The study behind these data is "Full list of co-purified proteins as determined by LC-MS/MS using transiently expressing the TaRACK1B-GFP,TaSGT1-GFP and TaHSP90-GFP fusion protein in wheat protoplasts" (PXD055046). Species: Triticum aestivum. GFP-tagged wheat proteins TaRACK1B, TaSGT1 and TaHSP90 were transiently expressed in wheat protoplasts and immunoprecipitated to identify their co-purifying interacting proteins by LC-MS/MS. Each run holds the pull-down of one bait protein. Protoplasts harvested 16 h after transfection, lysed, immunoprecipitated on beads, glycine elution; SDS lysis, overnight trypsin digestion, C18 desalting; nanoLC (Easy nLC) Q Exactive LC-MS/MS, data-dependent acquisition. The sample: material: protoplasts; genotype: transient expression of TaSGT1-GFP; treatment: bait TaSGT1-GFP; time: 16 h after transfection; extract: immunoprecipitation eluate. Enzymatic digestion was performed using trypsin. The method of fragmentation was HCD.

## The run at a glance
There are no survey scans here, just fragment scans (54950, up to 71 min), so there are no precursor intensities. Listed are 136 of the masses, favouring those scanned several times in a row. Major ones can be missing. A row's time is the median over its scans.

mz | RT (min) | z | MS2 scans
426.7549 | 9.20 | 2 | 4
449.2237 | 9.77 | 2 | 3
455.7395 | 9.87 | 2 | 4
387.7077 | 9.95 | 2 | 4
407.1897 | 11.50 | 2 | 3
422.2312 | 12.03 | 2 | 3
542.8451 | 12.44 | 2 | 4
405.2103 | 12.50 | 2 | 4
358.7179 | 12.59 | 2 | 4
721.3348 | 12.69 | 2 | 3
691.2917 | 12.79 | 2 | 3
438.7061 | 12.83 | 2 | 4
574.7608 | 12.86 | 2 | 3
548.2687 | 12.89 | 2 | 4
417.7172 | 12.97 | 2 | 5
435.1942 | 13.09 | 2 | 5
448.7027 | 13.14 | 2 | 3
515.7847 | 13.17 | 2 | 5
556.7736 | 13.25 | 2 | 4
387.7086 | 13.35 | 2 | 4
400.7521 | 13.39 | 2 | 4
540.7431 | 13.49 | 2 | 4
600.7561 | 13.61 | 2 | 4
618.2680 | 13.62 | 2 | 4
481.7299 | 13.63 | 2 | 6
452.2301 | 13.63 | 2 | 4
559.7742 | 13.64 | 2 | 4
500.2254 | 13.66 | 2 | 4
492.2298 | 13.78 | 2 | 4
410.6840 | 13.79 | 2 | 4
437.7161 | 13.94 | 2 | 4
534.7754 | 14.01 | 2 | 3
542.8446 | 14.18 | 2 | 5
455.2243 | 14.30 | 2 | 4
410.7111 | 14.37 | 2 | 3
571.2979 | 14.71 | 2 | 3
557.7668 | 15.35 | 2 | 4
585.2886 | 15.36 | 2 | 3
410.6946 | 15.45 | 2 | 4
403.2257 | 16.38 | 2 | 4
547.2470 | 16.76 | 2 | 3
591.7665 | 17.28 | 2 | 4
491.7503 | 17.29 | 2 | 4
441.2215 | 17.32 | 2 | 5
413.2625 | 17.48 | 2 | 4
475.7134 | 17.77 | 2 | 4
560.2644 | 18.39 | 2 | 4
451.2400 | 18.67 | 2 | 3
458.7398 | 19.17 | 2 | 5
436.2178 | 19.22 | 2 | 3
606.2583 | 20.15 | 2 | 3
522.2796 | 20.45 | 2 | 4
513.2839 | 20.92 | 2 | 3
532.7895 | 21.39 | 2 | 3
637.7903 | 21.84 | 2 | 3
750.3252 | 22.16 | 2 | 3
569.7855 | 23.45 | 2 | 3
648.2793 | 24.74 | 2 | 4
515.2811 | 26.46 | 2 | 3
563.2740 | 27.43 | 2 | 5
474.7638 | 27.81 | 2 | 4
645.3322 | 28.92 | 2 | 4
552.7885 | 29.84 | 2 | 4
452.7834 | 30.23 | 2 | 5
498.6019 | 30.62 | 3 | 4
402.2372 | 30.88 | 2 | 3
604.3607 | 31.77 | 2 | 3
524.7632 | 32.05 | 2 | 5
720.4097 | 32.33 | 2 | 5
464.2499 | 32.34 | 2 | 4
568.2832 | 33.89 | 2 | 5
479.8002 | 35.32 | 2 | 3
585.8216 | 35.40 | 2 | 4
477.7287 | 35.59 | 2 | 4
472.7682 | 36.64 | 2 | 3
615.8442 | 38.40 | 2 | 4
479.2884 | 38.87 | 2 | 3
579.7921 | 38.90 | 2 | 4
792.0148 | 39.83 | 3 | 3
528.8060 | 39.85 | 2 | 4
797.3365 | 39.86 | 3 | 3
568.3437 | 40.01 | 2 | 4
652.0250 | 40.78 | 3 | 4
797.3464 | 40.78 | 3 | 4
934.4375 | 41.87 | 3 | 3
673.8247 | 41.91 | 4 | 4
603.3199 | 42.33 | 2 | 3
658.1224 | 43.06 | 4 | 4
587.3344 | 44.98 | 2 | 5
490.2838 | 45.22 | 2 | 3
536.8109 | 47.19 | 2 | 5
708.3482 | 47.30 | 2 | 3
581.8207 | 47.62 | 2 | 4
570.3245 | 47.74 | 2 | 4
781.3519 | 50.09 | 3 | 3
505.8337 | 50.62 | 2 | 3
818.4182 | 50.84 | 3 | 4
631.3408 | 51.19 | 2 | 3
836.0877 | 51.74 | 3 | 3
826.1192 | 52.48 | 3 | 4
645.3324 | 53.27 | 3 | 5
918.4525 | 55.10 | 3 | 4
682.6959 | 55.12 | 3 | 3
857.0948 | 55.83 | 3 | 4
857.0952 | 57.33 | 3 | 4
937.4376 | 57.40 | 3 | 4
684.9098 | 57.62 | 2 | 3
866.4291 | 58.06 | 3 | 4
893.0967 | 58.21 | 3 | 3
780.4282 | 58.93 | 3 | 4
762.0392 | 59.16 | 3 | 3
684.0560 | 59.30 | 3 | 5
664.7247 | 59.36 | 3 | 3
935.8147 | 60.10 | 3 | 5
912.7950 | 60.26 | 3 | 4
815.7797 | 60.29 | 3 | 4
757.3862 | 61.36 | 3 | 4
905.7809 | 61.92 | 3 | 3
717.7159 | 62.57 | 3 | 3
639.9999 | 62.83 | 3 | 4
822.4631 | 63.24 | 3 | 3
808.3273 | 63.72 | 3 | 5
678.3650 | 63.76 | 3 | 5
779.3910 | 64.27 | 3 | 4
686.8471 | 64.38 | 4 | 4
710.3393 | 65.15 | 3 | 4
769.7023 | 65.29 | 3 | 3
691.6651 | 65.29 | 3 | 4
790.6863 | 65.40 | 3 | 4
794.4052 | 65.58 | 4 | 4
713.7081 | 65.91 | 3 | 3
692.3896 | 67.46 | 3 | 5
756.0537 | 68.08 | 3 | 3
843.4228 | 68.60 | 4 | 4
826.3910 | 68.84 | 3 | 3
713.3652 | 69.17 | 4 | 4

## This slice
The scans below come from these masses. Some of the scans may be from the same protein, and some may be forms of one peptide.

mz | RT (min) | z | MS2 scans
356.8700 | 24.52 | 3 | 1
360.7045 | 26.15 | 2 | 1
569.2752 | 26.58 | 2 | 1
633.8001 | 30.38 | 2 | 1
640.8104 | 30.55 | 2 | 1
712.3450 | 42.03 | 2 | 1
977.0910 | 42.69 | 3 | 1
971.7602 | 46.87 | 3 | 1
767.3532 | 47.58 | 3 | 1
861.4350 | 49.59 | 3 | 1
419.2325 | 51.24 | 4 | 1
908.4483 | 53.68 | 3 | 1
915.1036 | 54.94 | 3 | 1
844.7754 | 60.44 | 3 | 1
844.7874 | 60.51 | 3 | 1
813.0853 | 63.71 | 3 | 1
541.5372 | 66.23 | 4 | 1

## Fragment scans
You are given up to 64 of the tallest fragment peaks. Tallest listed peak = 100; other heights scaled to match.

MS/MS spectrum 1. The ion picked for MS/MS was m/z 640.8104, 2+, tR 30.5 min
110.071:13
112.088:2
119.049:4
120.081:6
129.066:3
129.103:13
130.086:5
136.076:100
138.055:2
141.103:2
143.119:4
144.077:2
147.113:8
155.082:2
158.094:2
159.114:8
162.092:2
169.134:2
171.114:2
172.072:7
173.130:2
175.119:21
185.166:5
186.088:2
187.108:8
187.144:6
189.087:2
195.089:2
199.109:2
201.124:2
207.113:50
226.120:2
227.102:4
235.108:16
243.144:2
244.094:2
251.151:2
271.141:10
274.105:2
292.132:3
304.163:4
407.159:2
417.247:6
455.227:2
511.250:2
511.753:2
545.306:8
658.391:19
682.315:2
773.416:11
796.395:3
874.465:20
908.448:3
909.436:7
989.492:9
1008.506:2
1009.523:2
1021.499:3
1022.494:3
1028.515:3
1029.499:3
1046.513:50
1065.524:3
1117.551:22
Call: YAGDTDLQLER [confident]
Fragment matches:
| m/z | ion |
|---|---|
| 136.076 | imm. Y |
| 207.113 | a2 |
| 1046.513 | y9 |
| 1117.551 | y10 |
| 175.119 | y1 |
| 874.465 | y7 |
| 658.391 | y5 |
| 235.108 | b2 |
| 773.416 | y6 |
| 989.492 | y8 |
| 545.306 | y4 |
| 417.247 | y3 |
| 304.163 | y2 |
| 292.132 | b3 |
| 129.066 | AG internal |
| 158.094 | y1-NH3 |
| 112.088 | imm. R-NH3 |
| 407.159 | b4 |
| 274.105 | GDT internal |
| 244.094 | AGD internal |

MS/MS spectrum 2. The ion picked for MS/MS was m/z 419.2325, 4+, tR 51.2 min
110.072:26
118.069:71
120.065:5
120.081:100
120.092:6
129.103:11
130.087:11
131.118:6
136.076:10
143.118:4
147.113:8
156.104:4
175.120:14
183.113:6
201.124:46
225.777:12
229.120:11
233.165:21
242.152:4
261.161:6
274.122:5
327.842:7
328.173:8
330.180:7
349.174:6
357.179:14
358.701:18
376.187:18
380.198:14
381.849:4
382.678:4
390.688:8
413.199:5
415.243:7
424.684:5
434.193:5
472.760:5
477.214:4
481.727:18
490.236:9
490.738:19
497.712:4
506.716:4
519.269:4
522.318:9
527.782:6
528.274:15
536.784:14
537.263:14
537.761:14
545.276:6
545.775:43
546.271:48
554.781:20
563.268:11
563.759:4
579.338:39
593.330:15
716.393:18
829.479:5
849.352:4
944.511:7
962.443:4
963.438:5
Call: FLDILQDLHGPHLR [confident]
Fragment matches:
| m/z | ion |
|---|---|
| 120.081 | imm. F |
| 579.338 | y5 |
| 110.072 | imm. H |
| 233.165 | a2 |
| 376.187 | b3 |
| 716.393 | y6 |
| 358.701 | y6(2+) |
| 528.274 | y9-NH3(2+) |
| 593.330 | y10(2+) |
| 536.784 | y9(2+) |
| 357.179 | LQD internal |
| 175.120 | y1 |
| 522.318 | y4 |
| 944.511 | y8 |
| 415.243 | y7(2+) |
| 527.782 | y9-H2O(2+) |
| 261.161 | b2 |
| 829.479 | y7 |
| 472.760 | y8(2+) |

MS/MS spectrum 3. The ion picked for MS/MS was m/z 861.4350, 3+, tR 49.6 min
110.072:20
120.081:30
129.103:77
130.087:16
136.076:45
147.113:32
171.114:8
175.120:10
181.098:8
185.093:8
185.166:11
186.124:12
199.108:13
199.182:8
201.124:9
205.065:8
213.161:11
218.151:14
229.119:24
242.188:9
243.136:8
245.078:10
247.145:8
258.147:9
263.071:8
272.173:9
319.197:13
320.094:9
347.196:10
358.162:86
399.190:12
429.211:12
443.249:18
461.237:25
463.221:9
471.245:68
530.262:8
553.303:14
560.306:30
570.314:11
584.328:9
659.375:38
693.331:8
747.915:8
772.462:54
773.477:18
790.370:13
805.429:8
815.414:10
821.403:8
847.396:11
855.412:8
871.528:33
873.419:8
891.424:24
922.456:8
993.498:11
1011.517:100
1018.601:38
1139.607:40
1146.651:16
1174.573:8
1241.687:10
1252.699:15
Call: GKNEPTYTPSVDM[Oxidation]GAFVIVVNAEK [confident]
Fragment matches:
| m/z | ion |
|---|---|
| 129.103 | y1-H2O |
| 772.462 | y7 |
| 136.076 | imm. Y |
| 1018.601 | y9 |
| 659.375 | y6 |
| 871.528 | y8 |
| 147.113 | y1 |
| 560.306 | y5 |
| 120.081 | imm. F |
| 461.237 | y4 |
| 891.424 | b8 |
| 1146.651 | y11 |
| 130.087 | y1-NH3 |
| 790.370 | b7 |
| 399.190 | PSVD internal |
| 186.124 | b2 |
| 429.211 | b4 |
| 347.196 | y3 |
| 272.173 | a3 |
| 463.221 | PTYT internal |
| 320.094 | DM[Oxidation]G internal |
| 258.147 | y2-H2O |
| 873.419 | b8-H2O |
| 1174.573 | b11 |

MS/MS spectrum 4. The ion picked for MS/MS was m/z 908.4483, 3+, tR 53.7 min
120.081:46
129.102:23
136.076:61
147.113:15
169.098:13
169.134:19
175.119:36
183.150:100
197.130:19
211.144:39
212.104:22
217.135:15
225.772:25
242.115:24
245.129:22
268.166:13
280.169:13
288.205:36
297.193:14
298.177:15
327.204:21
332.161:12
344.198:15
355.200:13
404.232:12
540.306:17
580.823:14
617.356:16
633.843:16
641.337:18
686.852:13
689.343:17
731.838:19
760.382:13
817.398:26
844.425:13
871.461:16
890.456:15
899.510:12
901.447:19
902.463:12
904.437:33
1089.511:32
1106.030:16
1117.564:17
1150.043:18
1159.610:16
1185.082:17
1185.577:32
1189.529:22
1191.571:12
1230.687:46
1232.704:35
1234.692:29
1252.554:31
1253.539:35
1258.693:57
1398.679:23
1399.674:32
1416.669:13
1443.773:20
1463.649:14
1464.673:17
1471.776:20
Call: SGPIGAIFRPDNFVYGQSGAGNNWAK [fairly confident]
Fragment matches:
| m/z | ion |
|---|---|
| 136.076 | imm. Y |
| 120.081 | imm. F |
| 904.437 | y9 |
| 1089.511 | y11 |
| 1185.577 | y22(2+) 13C |
| 817.398 | y8 |
| 242.115 | b3 |
| 129.102 | y1-H2O |
| 327.204 | a4 |
| 1443.773 | a14 |
| 1471.776 | b14 |
| 901.447 | b17-H2O(2+) |
| 1185.082 | y22(2+) |
| 689.343 | y6 |
| 147.113 | y1 |
| 760.382 | y7 |
| 686.852 | b13(2+) |
| 268.166 | GPI internal |
| 355.200 | b4 |
| 902.463 | precursor-H2O(3+) |
| 899.510 | b9 |
| 404.232 | y3 |

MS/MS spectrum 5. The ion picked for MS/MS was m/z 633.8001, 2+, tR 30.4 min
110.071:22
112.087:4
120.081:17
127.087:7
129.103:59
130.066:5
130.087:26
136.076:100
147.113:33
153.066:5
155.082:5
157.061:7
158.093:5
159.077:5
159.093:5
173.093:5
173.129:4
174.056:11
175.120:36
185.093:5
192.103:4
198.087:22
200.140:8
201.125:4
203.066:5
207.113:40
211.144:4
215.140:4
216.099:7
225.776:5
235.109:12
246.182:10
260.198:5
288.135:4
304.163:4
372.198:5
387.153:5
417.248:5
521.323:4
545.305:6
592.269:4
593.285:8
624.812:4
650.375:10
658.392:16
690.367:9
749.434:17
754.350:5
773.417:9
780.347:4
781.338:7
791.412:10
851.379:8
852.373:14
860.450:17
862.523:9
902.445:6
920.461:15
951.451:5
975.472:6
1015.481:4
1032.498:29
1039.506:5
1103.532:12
Call: YAGDSDLQLER [confident]
Fragment matches:
| m/z | ion |
|---|---|
| 136.076 | imm. Y |
| 207.113 | a2 |
| 175.120 | y1 |
| 1032.498 | y9 |
| 860.450 | y7 |
| 658.392 | y5 |
| 1103.532 | y10 |
| 235.109 | b2 |
| 773.417 | y6 |
| 545.305 | y4 |
| 975.472 | y8 |
| 417.248 | y3 |
| 158.093 | y1-NH3 |
| 1015.481 | y9-NH3 |
| 304.163 | y2 |
| 112.087 | imm. R-NH3 |

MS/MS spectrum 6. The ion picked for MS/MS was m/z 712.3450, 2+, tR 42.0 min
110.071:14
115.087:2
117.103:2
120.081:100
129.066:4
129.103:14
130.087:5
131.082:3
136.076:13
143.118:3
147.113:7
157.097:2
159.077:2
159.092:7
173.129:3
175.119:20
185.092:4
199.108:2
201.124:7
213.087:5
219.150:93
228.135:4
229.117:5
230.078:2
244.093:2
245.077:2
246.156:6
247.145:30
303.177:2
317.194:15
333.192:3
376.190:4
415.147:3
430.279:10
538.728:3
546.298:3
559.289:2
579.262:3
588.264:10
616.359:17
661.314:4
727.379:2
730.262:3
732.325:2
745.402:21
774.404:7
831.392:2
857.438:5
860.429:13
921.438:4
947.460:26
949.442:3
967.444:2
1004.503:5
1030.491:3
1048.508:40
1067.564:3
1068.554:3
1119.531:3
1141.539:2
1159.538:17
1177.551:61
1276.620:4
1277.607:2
Call: FVETSDEWIAAR [confident]
Fragment matches:
| m/z | ion |
|---|---|
| 120.081 | imm. F |
| 219.150 | a2 |
| 1177.551 | y10 |
| 1048.508 | y9 |
| 247.145 | b2 |
| 947.460 | y8 |
| 745.402 | y6 |
| 175.119 | y1 |
| 1159.538 | y10-H2O |
| 616.359 | y5 |
| 317.194 | y3 |
| 860.429 | y7 |
| 430.279 | y4 |
| 159.092 | imm. W |
| 201.124 | VE-CO internal |
| 246.156 | y2 |
| 229.117 | VE internal |
| 1276.620 | y11 |
| 376.190 | b3 |
| 1030.491 | y9-H2O |
| 245.077 | DE internal |

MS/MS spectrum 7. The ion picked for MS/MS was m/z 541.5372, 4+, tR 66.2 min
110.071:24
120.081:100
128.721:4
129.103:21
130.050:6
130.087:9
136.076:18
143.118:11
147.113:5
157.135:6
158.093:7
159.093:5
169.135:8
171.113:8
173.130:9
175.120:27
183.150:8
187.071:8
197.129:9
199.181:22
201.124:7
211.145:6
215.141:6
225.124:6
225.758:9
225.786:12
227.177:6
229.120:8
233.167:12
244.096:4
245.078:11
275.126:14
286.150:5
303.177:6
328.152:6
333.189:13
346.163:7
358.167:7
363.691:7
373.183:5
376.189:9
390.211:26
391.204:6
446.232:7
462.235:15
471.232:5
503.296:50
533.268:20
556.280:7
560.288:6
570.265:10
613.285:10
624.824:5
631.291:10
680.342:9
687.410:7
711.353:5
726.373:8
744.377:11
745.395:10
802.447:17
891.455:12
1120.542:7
Call: HHAPSTIFLDEIDAIISQR [confident]
Fragment matches:
| m/z | ion |
|---|---|
| 120.081 | imm. F |
| 503.296 | y4 |
| 175.120 | y1 |
| 390.211 | y3 |
| 110.071 | imm. H |
| 199.181 | II-CO internal |
| 802.447 | y7 |
| 275.126 | b2 |
| 891.455 | b8 |
| 245.078 | DE internal |
| 744.377 | b7 |
| 613.285 | b6-H2O |
| 631.291 | b6 |
| 376.189 | FLD internal |
| 173.130 | IS-CO internal |
| 197.129 | TI-H2O internal |
| 187.071 | DA internal |
| 229.120 | LD internal |
| 726.373 | b7-H2O |
| 363.691 | b7-H2O(2+) |
| 687.410 | y6 |
| 446.232 | b8(2+) |
| 158.093 | y1-NH3 |
| 201.124 | IS internal |
| 346.163 | b3 |
| 560.288 | b10(2+) |
| 303.177 | y2 |
| 215.141 | TI internal |
| 328.152 | b3-H2O |
| 227.177 | II internal |
| 373.183 | y3-NH3 |
| 286.150 | y2-NH3 |

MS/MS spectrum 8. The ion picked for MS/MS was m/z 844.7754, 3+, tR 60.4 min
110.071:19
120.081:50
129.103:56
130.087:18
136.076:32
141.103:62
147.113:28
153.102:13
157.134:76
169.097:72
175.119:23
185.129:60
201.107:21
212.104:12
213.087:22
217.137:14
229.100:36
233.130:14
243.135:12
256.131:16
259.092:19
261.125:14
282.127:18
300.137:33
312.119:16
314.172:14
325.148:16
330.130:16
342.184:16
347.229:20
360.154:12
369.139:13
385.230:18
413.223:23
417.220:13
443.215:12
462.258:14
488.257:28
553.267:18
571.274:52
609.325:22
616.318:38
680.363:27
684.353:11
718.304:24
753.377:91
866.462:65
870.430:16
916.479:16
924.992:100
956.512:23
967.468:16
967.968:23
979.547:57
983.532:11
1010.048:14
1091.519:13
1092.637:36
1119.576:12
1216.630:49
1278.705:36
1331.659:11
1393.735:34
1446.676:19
Call: ALEEAGLPASSIDWLLLHQANQR [confident]
Fragment matches:
| m/z | ion |
|---|---|
| 924.992 | y16(2+) |
| 753.377 | y6 |
| 157.134 | a2 |
| 866.462 | y7 |
| 185.129 | b2 |
| 979.547 | y8 |
| 571.274 | b6 |
| 616.318 | y5 |
| 1092.637 | y9 |
| 1278.705 | y10 |
| 1393.735 | y11 |
| 488.257 | y4 |
| 175.119 | y1 |
| 259.092 | EE internal |
| 110.071 | imm. H |
| 553.267 | b6-H2O |
| 330.130 | EEA internal |
| 916.479 | y16-NH3(2+) |
| 312.119 | EEA-H2O internal |
| 256.131 | PAS internal |
| 314.172 | b3 |
| 1010.048 | y18(2+) |
| 417.220 | y3 |
| 443.215 | b4 |
| 243.135 | LE internal |
| 684.353 | b7 |
Likely also present: APMIANPDFKDDPYIYAFDSLK, charge 3, m/z 844.41; its peaks: y1 147.113, b2 169.097, b3 300.137, y3 347.229, b4 413.223, y4 462.258, y5 609.325, y6 680.363, y8 956.512, y9 1119.576, y10 1216.630, y11 1331.659, y12 1446.676

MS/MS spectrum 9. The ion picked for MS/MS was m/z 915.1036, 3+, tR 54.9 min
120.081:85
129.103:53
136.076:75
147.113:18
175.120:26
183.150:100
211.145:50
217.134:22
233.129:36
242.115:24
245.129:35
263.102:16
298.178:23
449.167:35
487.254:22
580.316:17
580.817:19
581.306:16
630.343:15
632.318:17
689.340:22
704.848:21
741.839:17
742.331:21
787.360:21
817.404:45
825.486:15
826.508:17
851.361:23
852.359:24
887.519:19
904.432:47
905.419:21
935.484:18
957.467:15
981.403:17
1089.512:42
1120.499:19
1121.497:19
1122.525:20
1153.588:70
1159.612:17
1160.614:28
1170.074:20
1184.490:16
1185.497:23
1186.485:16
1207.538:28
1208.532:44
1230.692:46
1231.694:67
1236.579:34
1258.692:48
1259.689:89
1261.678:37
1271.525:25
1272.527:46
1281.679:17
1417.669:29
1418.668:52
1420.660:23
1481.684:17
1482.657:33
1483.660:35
Call: SGPYGGIFRPDNFVFGQSGAGNNWAK [fairly confident]
Fragment matches:
| m/z | ion |
|---|---|
| 120.081 | imm. F |
| 136.076 | imm. Y |
| 129.103 | y1-H2O |
| 904.432 | y9 |
| 817.404 | y8 |
| 1089.512 | y11 |
| 1236.579 | y12 |
| 242.115 | b3 |
| 689.340 | y6 |
| 1170.074 | y22(2+) |
| 935.484 | b9 |
| 147.113 | y1 |
| 632.318 | y5 |

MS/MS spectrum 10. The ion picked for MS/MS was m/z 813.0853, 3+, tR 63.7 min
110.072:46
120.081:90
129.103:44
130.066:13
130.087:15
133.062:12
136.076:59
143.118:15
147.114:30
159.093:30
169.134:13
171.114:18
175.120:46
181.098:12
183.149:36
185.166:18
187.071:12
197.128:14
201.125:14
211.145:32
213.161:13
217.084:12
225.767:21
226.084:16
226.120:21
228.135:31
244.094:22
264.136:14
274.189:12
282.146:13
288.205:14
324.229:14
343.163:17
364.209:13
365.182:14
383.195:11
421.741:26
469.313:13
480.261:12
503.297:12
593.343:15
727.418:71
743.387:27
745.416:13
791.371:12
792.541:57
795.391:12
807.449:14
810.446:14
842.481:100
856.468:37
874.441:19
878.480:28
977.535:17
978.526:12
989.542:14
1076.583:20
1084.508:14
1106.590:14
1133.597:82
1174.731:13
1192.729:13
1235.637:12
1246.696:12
Call: RPLFGGDLPM[Oxidation]TEEVADVLGTFR isolated at M+1 [fairly confident]
Fragment matches:
| m/z | ion |
|---|---|
| 120.081 | imm. F |
| 175.120 | y1 |
| 856.468 | b8 |
| 878.480 | y8 |
| 743.387 | b7 |
| 977.535 | y9 |
| 343.163 | GGDL internal |
| 593.343 | y5 |
| 807.449 | y7 |
| 1106.590 | y10 |
| 1235.637 | y11 |
| 480.261 | y4 |
| 383.195 | GDLP internal |

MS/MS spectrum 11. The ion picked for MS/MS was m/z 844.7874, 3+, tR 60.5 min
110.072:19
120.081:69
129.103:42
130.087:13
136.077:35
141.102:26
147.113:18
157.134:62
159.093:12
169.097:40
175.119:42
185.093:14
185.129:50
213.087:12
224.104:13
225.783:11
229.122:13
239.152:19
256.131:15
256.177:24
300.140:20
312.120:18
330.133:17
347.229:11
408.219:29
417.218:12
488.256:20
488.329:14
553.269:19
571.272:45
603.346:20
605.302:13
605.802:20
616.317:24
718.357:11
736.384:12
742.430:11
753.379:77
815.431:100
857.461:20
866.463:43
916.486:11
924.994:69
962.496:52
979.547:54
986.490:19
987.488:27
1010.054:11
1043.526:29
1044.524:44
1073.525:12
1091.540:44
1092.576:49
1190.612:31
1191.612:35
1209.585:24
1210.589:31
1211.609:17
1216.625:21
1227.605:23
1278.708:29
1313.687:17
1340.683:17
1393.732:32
Same precursor as scan 8 and at about the same time. Shared peaks include that scan's y5, y6, y7, y8, y10, y11, y16(2+) and y18(2+).
Call: ALEEAGLPASSIDWLLLHQANQR [fairly confident]
Fragment matches:
| m/z | ion |
|---|---|
| 753.379 | y6 |
| 924.994 | y16(2+) |
| 157.134 | a2 |
| 979.547 | y8 |
| 185.129 | b2 |
| 571.272 | b6 |
| 866.463 | y7 |
| 175.119 | y1 |
| 1393.732 | y11 |
| 1278.708 | y10 |
| 616.317 | y5 |
| 488.256 | y4 |
| 553.269 | b6-H2O |
| 110.072 | imm. H |
| 312.120 | EEA-H2O internal |
| 330.133 | EEA internal |
| 256.131 | PAS internal |
| 159.093 | imm. W |
| 417.218 | y3 |
| 1010.054 | y18(2+) |
| 916.486 | y16-NH3(2+) |
Likely also present: VRPLFEDEGPSIVEFPDDVTLR, charge 3, m/z 844.10; its peaks: b2 256.177, y5 603.346, b6 742.430, y7 815.431, y8 962.496, b8 986.490, y9 1091.540, y10 1190.612, b11 1227.605, b12 1340.683

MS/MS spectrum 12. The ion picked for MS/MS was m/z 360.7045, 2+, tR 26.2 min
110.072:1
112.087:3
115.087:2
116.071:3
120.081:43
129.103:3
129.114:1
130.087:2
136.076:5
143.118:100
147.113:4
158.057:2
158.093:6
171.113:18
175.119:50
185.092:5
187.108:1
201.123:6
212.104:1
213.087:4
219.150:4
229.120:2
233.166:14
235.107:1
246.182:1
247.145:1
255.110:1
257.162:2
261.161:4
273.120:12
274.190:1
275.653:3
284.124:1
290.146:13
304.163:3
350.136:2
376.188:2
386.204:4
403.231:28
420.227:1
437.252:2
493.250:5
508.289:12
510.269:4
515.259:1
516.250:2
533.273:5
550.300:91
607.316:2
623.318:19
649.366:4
Call: none found

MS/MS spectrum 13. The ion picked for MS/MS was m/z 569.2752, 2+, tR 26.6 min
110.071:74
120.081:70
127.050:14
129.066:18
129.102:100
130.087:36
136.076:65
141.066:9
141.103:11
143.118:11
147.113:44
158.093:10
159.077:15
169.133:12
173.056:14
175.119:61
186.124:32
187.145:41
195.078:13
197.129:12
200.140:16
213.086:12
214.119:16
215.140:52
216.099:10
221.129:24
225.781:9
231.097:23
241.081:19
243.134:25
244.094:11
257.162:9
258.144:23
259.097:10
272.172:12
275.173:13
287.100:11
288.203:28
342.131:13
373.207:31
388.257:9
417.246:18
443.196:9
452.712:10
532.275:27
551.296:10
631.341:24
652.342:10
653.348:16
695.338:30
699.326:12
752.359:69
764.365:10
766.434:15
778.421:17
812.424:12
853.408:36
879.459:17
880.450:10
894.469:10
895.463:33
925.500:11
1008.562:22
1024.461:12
Call: EETFDQLQK [fairly confident]
Fragment matches:
| m/z | ion |
|---|---|
| 129.102 | y1-H2O |
| 120.081 | imm. F |
| 147.113 | y1 |
| 130.087 | y1-NH3 |
| 631.341 | y5 |
| 231.097 | a2 |
| 258.144 | y2-NH3 |
| 241.081 | b2-H2O |
| 879.459 | y7 |
| 778.421 | y6 |
| 275.173 | y2 |
| 342.131 | b3-H2O |
| 259.097 | b2 |
| 257.162 | y2-H2O |
| 388.257 | y3 |

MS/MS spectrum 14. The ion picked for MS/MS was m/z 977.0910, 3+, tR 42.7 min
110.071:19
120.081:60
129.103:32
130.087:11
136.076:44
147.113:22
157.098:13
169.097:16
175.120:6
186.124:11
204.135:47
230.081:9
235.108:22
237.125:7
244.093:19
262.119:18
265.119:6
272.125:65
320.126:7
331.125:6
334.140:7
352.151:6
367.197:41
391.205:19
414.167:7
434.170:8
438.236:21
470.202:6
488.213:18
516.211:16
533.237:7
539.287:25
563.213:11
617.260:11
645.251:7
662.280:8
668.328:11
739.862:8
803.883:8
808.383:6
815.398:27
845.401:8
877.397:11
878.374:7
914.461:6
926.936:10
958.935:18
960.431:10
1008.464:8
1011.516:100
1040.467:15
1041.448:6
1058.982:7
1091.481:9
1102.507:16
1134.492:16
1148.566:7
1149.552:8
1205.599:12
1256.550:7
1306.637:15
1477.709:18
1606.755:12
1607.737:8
Call: VGDFNESTYYM[Oxidation]EGNTGHPVFETAYGK [confident]
Fragment matches:
| m/z | ion |
|---|---|
| 1011.516 | y9 |
| 272.125 | b3 |
| 120.081 | imm. F |
| 204.135 | y2 |
| 136.076 | imm. Y |
| 367.197 | y3 |
| 129.103 | a2 |
| 815.398 | y7 |
| 539.287 | y5 |
| 235.108 | AY internal |
| 147.113 | y1 |
| 438.236 | y4 |
| 244.093 | NE internal |
| 110.071 | imm. H |
| 958.935 | y17(2+) |
| 262.119 | FN internal |
| 1477.709 | y14 |
| 516.211 | b5-NH3 |
| 1102.507 | y20-CH4SO(2+) |
| 1134.492 | y20(2+) |
| 1040.467 | y18(2+) |
| 1306.637 | y12 |
| 157.098 | b2 |
| 1606.755 | y15 |
| 1205.599 | y11 |
| 130.087 | y1-NH3 |
| 668.328 | y6 |
| 877.397 | y16(2+) |
| 186.124 | y2-H2O |
| 926.936 | y17-CH4SO(2+) |
| 803.883 | y15(2+) |
| 845.401 | y16-CH4SO(2+) |
| 1008.464 | y18-CH4SO(2+) |
| 662.280 | b6 |
| 434.170 | GDFN internal |
| 320.126 | GDF internal |
| 334.140 | STY-H2O internal |
| 237.125 | TY-CO internal |
| 533.237 | b5 |
| 645.251 | b6-NH3 |
| 1148.566 | y10 |
| 331.125 | NES internal |
| 265.119 | TY internal |
| 914.461 | y8 |
| 352.151 | STY internal |

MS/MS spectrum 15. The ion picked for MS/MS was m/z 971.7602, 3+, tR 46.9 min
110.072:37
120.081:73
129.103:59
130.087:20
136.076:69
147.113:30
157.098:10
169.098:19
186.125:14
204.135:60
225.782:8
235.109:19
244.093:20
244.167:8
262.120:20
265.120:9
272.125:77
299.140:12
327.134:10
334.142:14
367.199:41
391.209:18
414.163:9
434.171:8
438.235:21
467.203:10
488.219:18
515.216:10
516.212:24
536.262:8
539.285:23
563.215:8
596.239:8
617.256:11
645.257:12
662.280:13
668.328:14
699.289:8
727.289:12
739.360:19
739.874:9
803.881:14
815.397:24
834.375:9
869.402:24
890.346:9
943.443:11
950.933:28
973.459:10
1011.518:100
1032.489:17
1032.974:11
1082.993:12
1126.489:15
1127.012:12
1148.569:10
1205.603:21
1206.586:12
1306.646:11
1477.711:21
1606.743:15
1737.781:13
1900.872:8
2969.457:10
Against scan 14, this peptide measures about 15.99 Da lighter. Recurring here: that scan's y7, y9, y10, y11, y12, y14, y15 and y15(2+). Moved by the same mass, divided by the ion's charge: scan 14's y16(2+) to 869.402, y17(2+) to 950.933.
Call: VGDFNESTYYMEGNTGHPVFETAYGK [confident]
Fragment matches:
| m/z | ion |
|---|---|
| 1011.518 | y9 |
| 272.125 | b3 |
| 120.081 | imm. F |
| 136.076 | imm. Y |
| 204.135 | y2 |
| 129.103 | a2 |
| 367.199 | y3 |
| 110.072 | imm. H |
| 147.113 | y1 |
| 950.933 | y17(2+) |
| 516.212 | b5-NH3 |
| 815.397 | y7 |
| 869.402 | y16(2+) |
| 539.285 | y5 |
| 1205.603 | y11 |
| 438.235 | y4 |
| 1477.711 | y14 |
| 262.120 | FN internal |
| 244.093 | NE internal |
| 130.087 | y1-NH3 |
| 235.109 | AY internal |
| 739.360 | y14(2+) |
| 391.209 | GHPV internal |
| 1606.743 | y15 |
| 803.881 | y15(2+) |
| 186.125 | y2-H2O |
| 668.328 | y6 |
| 662.280 | b6 |
| 1737.781 | y16 |
| 645.257 | b6-NH3 |
| 299.140 | YY-CO internal |
| 1082.993 | y19(2+) |
| 1306.646 | y12 |
| 515.216 | STYY internal |
| 157.098 | b2 |
| 1148.569 | y10 |
| 327.134 | YY internal |
| 265.120 | TY internal |
| 1900.872 | y17 |
| 434.171 | GDFN internal |

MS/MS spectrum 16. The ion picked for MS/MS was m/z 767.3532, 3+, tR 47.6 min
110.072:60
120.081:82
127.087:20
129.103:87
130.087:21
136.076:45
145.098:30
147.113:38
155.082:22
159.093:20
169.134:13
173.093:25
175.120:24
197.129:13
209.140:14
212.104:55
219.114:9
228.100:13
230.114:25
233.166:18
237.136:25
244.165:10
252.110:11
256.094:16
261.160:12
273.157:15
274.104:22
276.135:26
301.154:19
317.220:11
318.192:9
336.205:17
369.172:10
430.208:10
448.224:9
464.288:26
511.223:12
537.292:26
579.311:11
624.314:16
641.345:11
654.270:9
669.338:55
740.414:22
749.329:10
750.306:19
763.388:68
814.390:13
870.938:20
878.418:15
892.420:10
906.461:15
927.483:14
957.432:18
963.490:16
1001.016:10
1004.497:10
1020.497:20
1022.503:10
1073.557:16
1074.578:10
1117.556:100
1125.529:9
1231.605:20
Call: DGTIMEWAQDFKDPEPQHR [fairly confident]
Fragment matches:
| m/z | ion |
|---|---|
| 120.081 | imm. F |
| 763.388 | y6 |
| 110.072 | imm. H |
| 537.292 | y4 |
| 175.120 | y1 |
| 274.104 | b3 |
| 159.093 | imm. W |
| 957.432 | y15(2+) |
| 256.094 | b3-H2O |
| 878.418 | y7 |

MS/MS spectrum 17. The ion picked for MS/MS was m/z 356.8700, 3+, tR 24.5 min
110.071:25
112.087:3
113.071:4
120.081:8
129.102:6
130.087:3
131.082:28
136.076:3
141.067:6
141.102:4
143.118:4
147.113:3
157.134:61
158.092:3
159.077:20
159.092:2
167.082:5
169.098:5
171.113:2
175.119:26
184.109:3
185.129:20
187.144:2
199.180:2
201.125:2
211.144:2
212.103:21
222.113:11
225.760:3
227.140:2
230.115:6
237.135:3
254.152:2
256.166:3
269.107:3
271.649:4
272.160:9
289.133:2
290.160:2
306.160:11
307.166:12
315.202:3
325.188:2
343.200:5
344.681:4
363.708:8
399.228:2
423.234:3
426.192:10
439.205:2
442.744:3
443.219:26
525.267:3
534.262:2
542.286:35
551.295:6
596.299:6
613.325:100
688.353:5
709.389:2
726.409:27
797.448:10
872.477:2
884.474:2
Call: LASAIAVHMR [confident]
Fragment matches:
| m/z | ion |
|---|---|
| 613.325 | y5 |
| 157.134 | a2 |
| 542.286 | y4 |
| 131.082 | AS-CO internal |
| 726.409 | y6 |
| 175.119 | y1 |
| 443.219 | y3 |
| 110.071 | imm. H |
| 212.103 | ASA-H2O internal |
| 185.129 | b2 |
| 159.077 | AS internal |
| 307.166 | y5(2+) |
| 306.160 | y2 |
| 222.113 | y3(2+) |
| 426.192 | y3-NH3 |
| 797.448 | y7 |
| 272.160 | b3 |
| 363.708 | y6(2+) |
| 596.299 | y5-NH3 |
| 141.067 | AS-H2O internal |
| 230.115 | ASA internal |
| 343.200 | b4 |
| 271.649 | y4(2+) |
| 143.118 | AV-CO internal |
| 237.135 | VH internal |
| 269.107 | HM internal |
| 315.202 | a4 |
| 442.744 | y8(2+) |
| 256.166 | AIA internal |
| 158.092 | y1-NH3 |
| 525.267 | y4-NH3 |
| 112.087 | imm. R-NH3 |
| 325.188 | b4-H2O |
| 289.133 | y2-NH3 |
| 399.228 | y7(2+) |
| 254.152 | b3-H2O |
| 884.474 | y8 |
| 171.113 | AV internal |
| 709.389 | y6-NH3 |

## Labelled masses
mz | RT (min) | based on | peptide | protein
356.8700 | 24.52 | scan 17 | LASAIAVHMR | Large ribosomal subunit protein uL13c (A0A3B6GYN3)
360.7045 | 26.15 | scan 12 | unassigned | -
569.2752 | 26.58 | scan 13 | EETFDQLQK | Large ribosomal subunit protein uL13c (A0A3B6GYN3)
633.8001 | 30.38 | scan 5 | YAGDSDLQLER | TUBB4 (or a close relative)
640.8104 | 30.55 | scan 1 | YAGDTDLQLER | a variant or close relative of TUBB4
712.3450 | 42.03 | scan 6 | FVETSDEWIAAR | beta-ketoacyl-[acyl-carrier-protein] synthase III (A0A3B6DMH7)
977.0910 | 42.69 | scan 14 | VGDFNESTYYM[Oxidation]EGNTGHPVFETAYGK | -
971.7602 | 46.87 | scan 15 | VGDFNESTYYMEGNTGHPVFETAYGK | -
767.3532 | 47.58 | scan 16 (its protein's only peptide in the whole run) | DGTIMEWAQDFKDPEPQHR | Glycosyl hydrolase family 95 N-terminal domain-containing protein (A0A9R1GWG1) (rests on one peptide)
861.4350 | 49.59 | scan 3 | GKNEPTYTPSVDM[Oxidation]GAFVIVVNAEK | Large ribosomal subunit protein uL13c (A0A3B6GYN3)
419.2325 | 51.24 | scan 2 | FLDILQDLHGPHLR | phosphoenolpyruvate carboxylase (A0A9R1NDA0)
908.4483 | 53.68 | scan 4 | SGPIGAIFRPDNFVYGQSGAGNNWAK | a variant or close relative of TUBB4
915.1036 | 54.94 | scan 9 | SGPYGGIFRPDNFVFGQSGAGNNWAK | a variant or close relative of TUBB4
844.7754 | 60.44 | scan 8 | ALEEAGLPASSIDWLLLHQANQR | beta-ketoacyl-[acyl-carrier-protein] synthase III (A0A3B6DMH7)
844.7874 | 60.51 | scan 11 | ALEEAGLPASSIDWLLLHQANQR | beta-ketoacyl-[acyl-carrier-protein] synthase III (A0A3B6DMH7)
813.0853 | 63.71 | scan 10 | RPLFGGDLPM[Oxidation]TEEVADVLGTFR isolated at M+1 | phosphoenolpyruvate carboxylase (A0A9R1NDA0)
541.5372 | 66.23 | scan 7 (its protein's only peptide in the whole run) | HHAPSTIFLDEIDAIISQR | AAA+ ATPase domain-containing protein (A0A3B6GWD3) (rests on one peptide)

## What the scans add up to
- Scans 1, 4, 5 and 9: 4 peptides of Tubulin beta-4 chain (TUBB4, Q9ZRA9) or of its close relatives.
- Scans 2 and 10: 2 peptides of phosphoenolpyruvate carboxylase (CFC21_109801, A0A9R1NDA0). These scans cover residues 44-57 and 495-516 of its 967 residues.
- Scans 3, 13 and 17: 3 peptides of Large ribosomal subunit protein uL13c (A0A3B6GYN3). These scans cover residues 106-139 and 164-172 of its 229 residues.
- Scans 6, 8 and 11: 2 peptides of beta-ketoacyl-[acyl-carrier-protein] synthase III (LOC123054965, A0A3B6DMH7). These scans cover residues 98-109 and 315-337 of its 406 residues.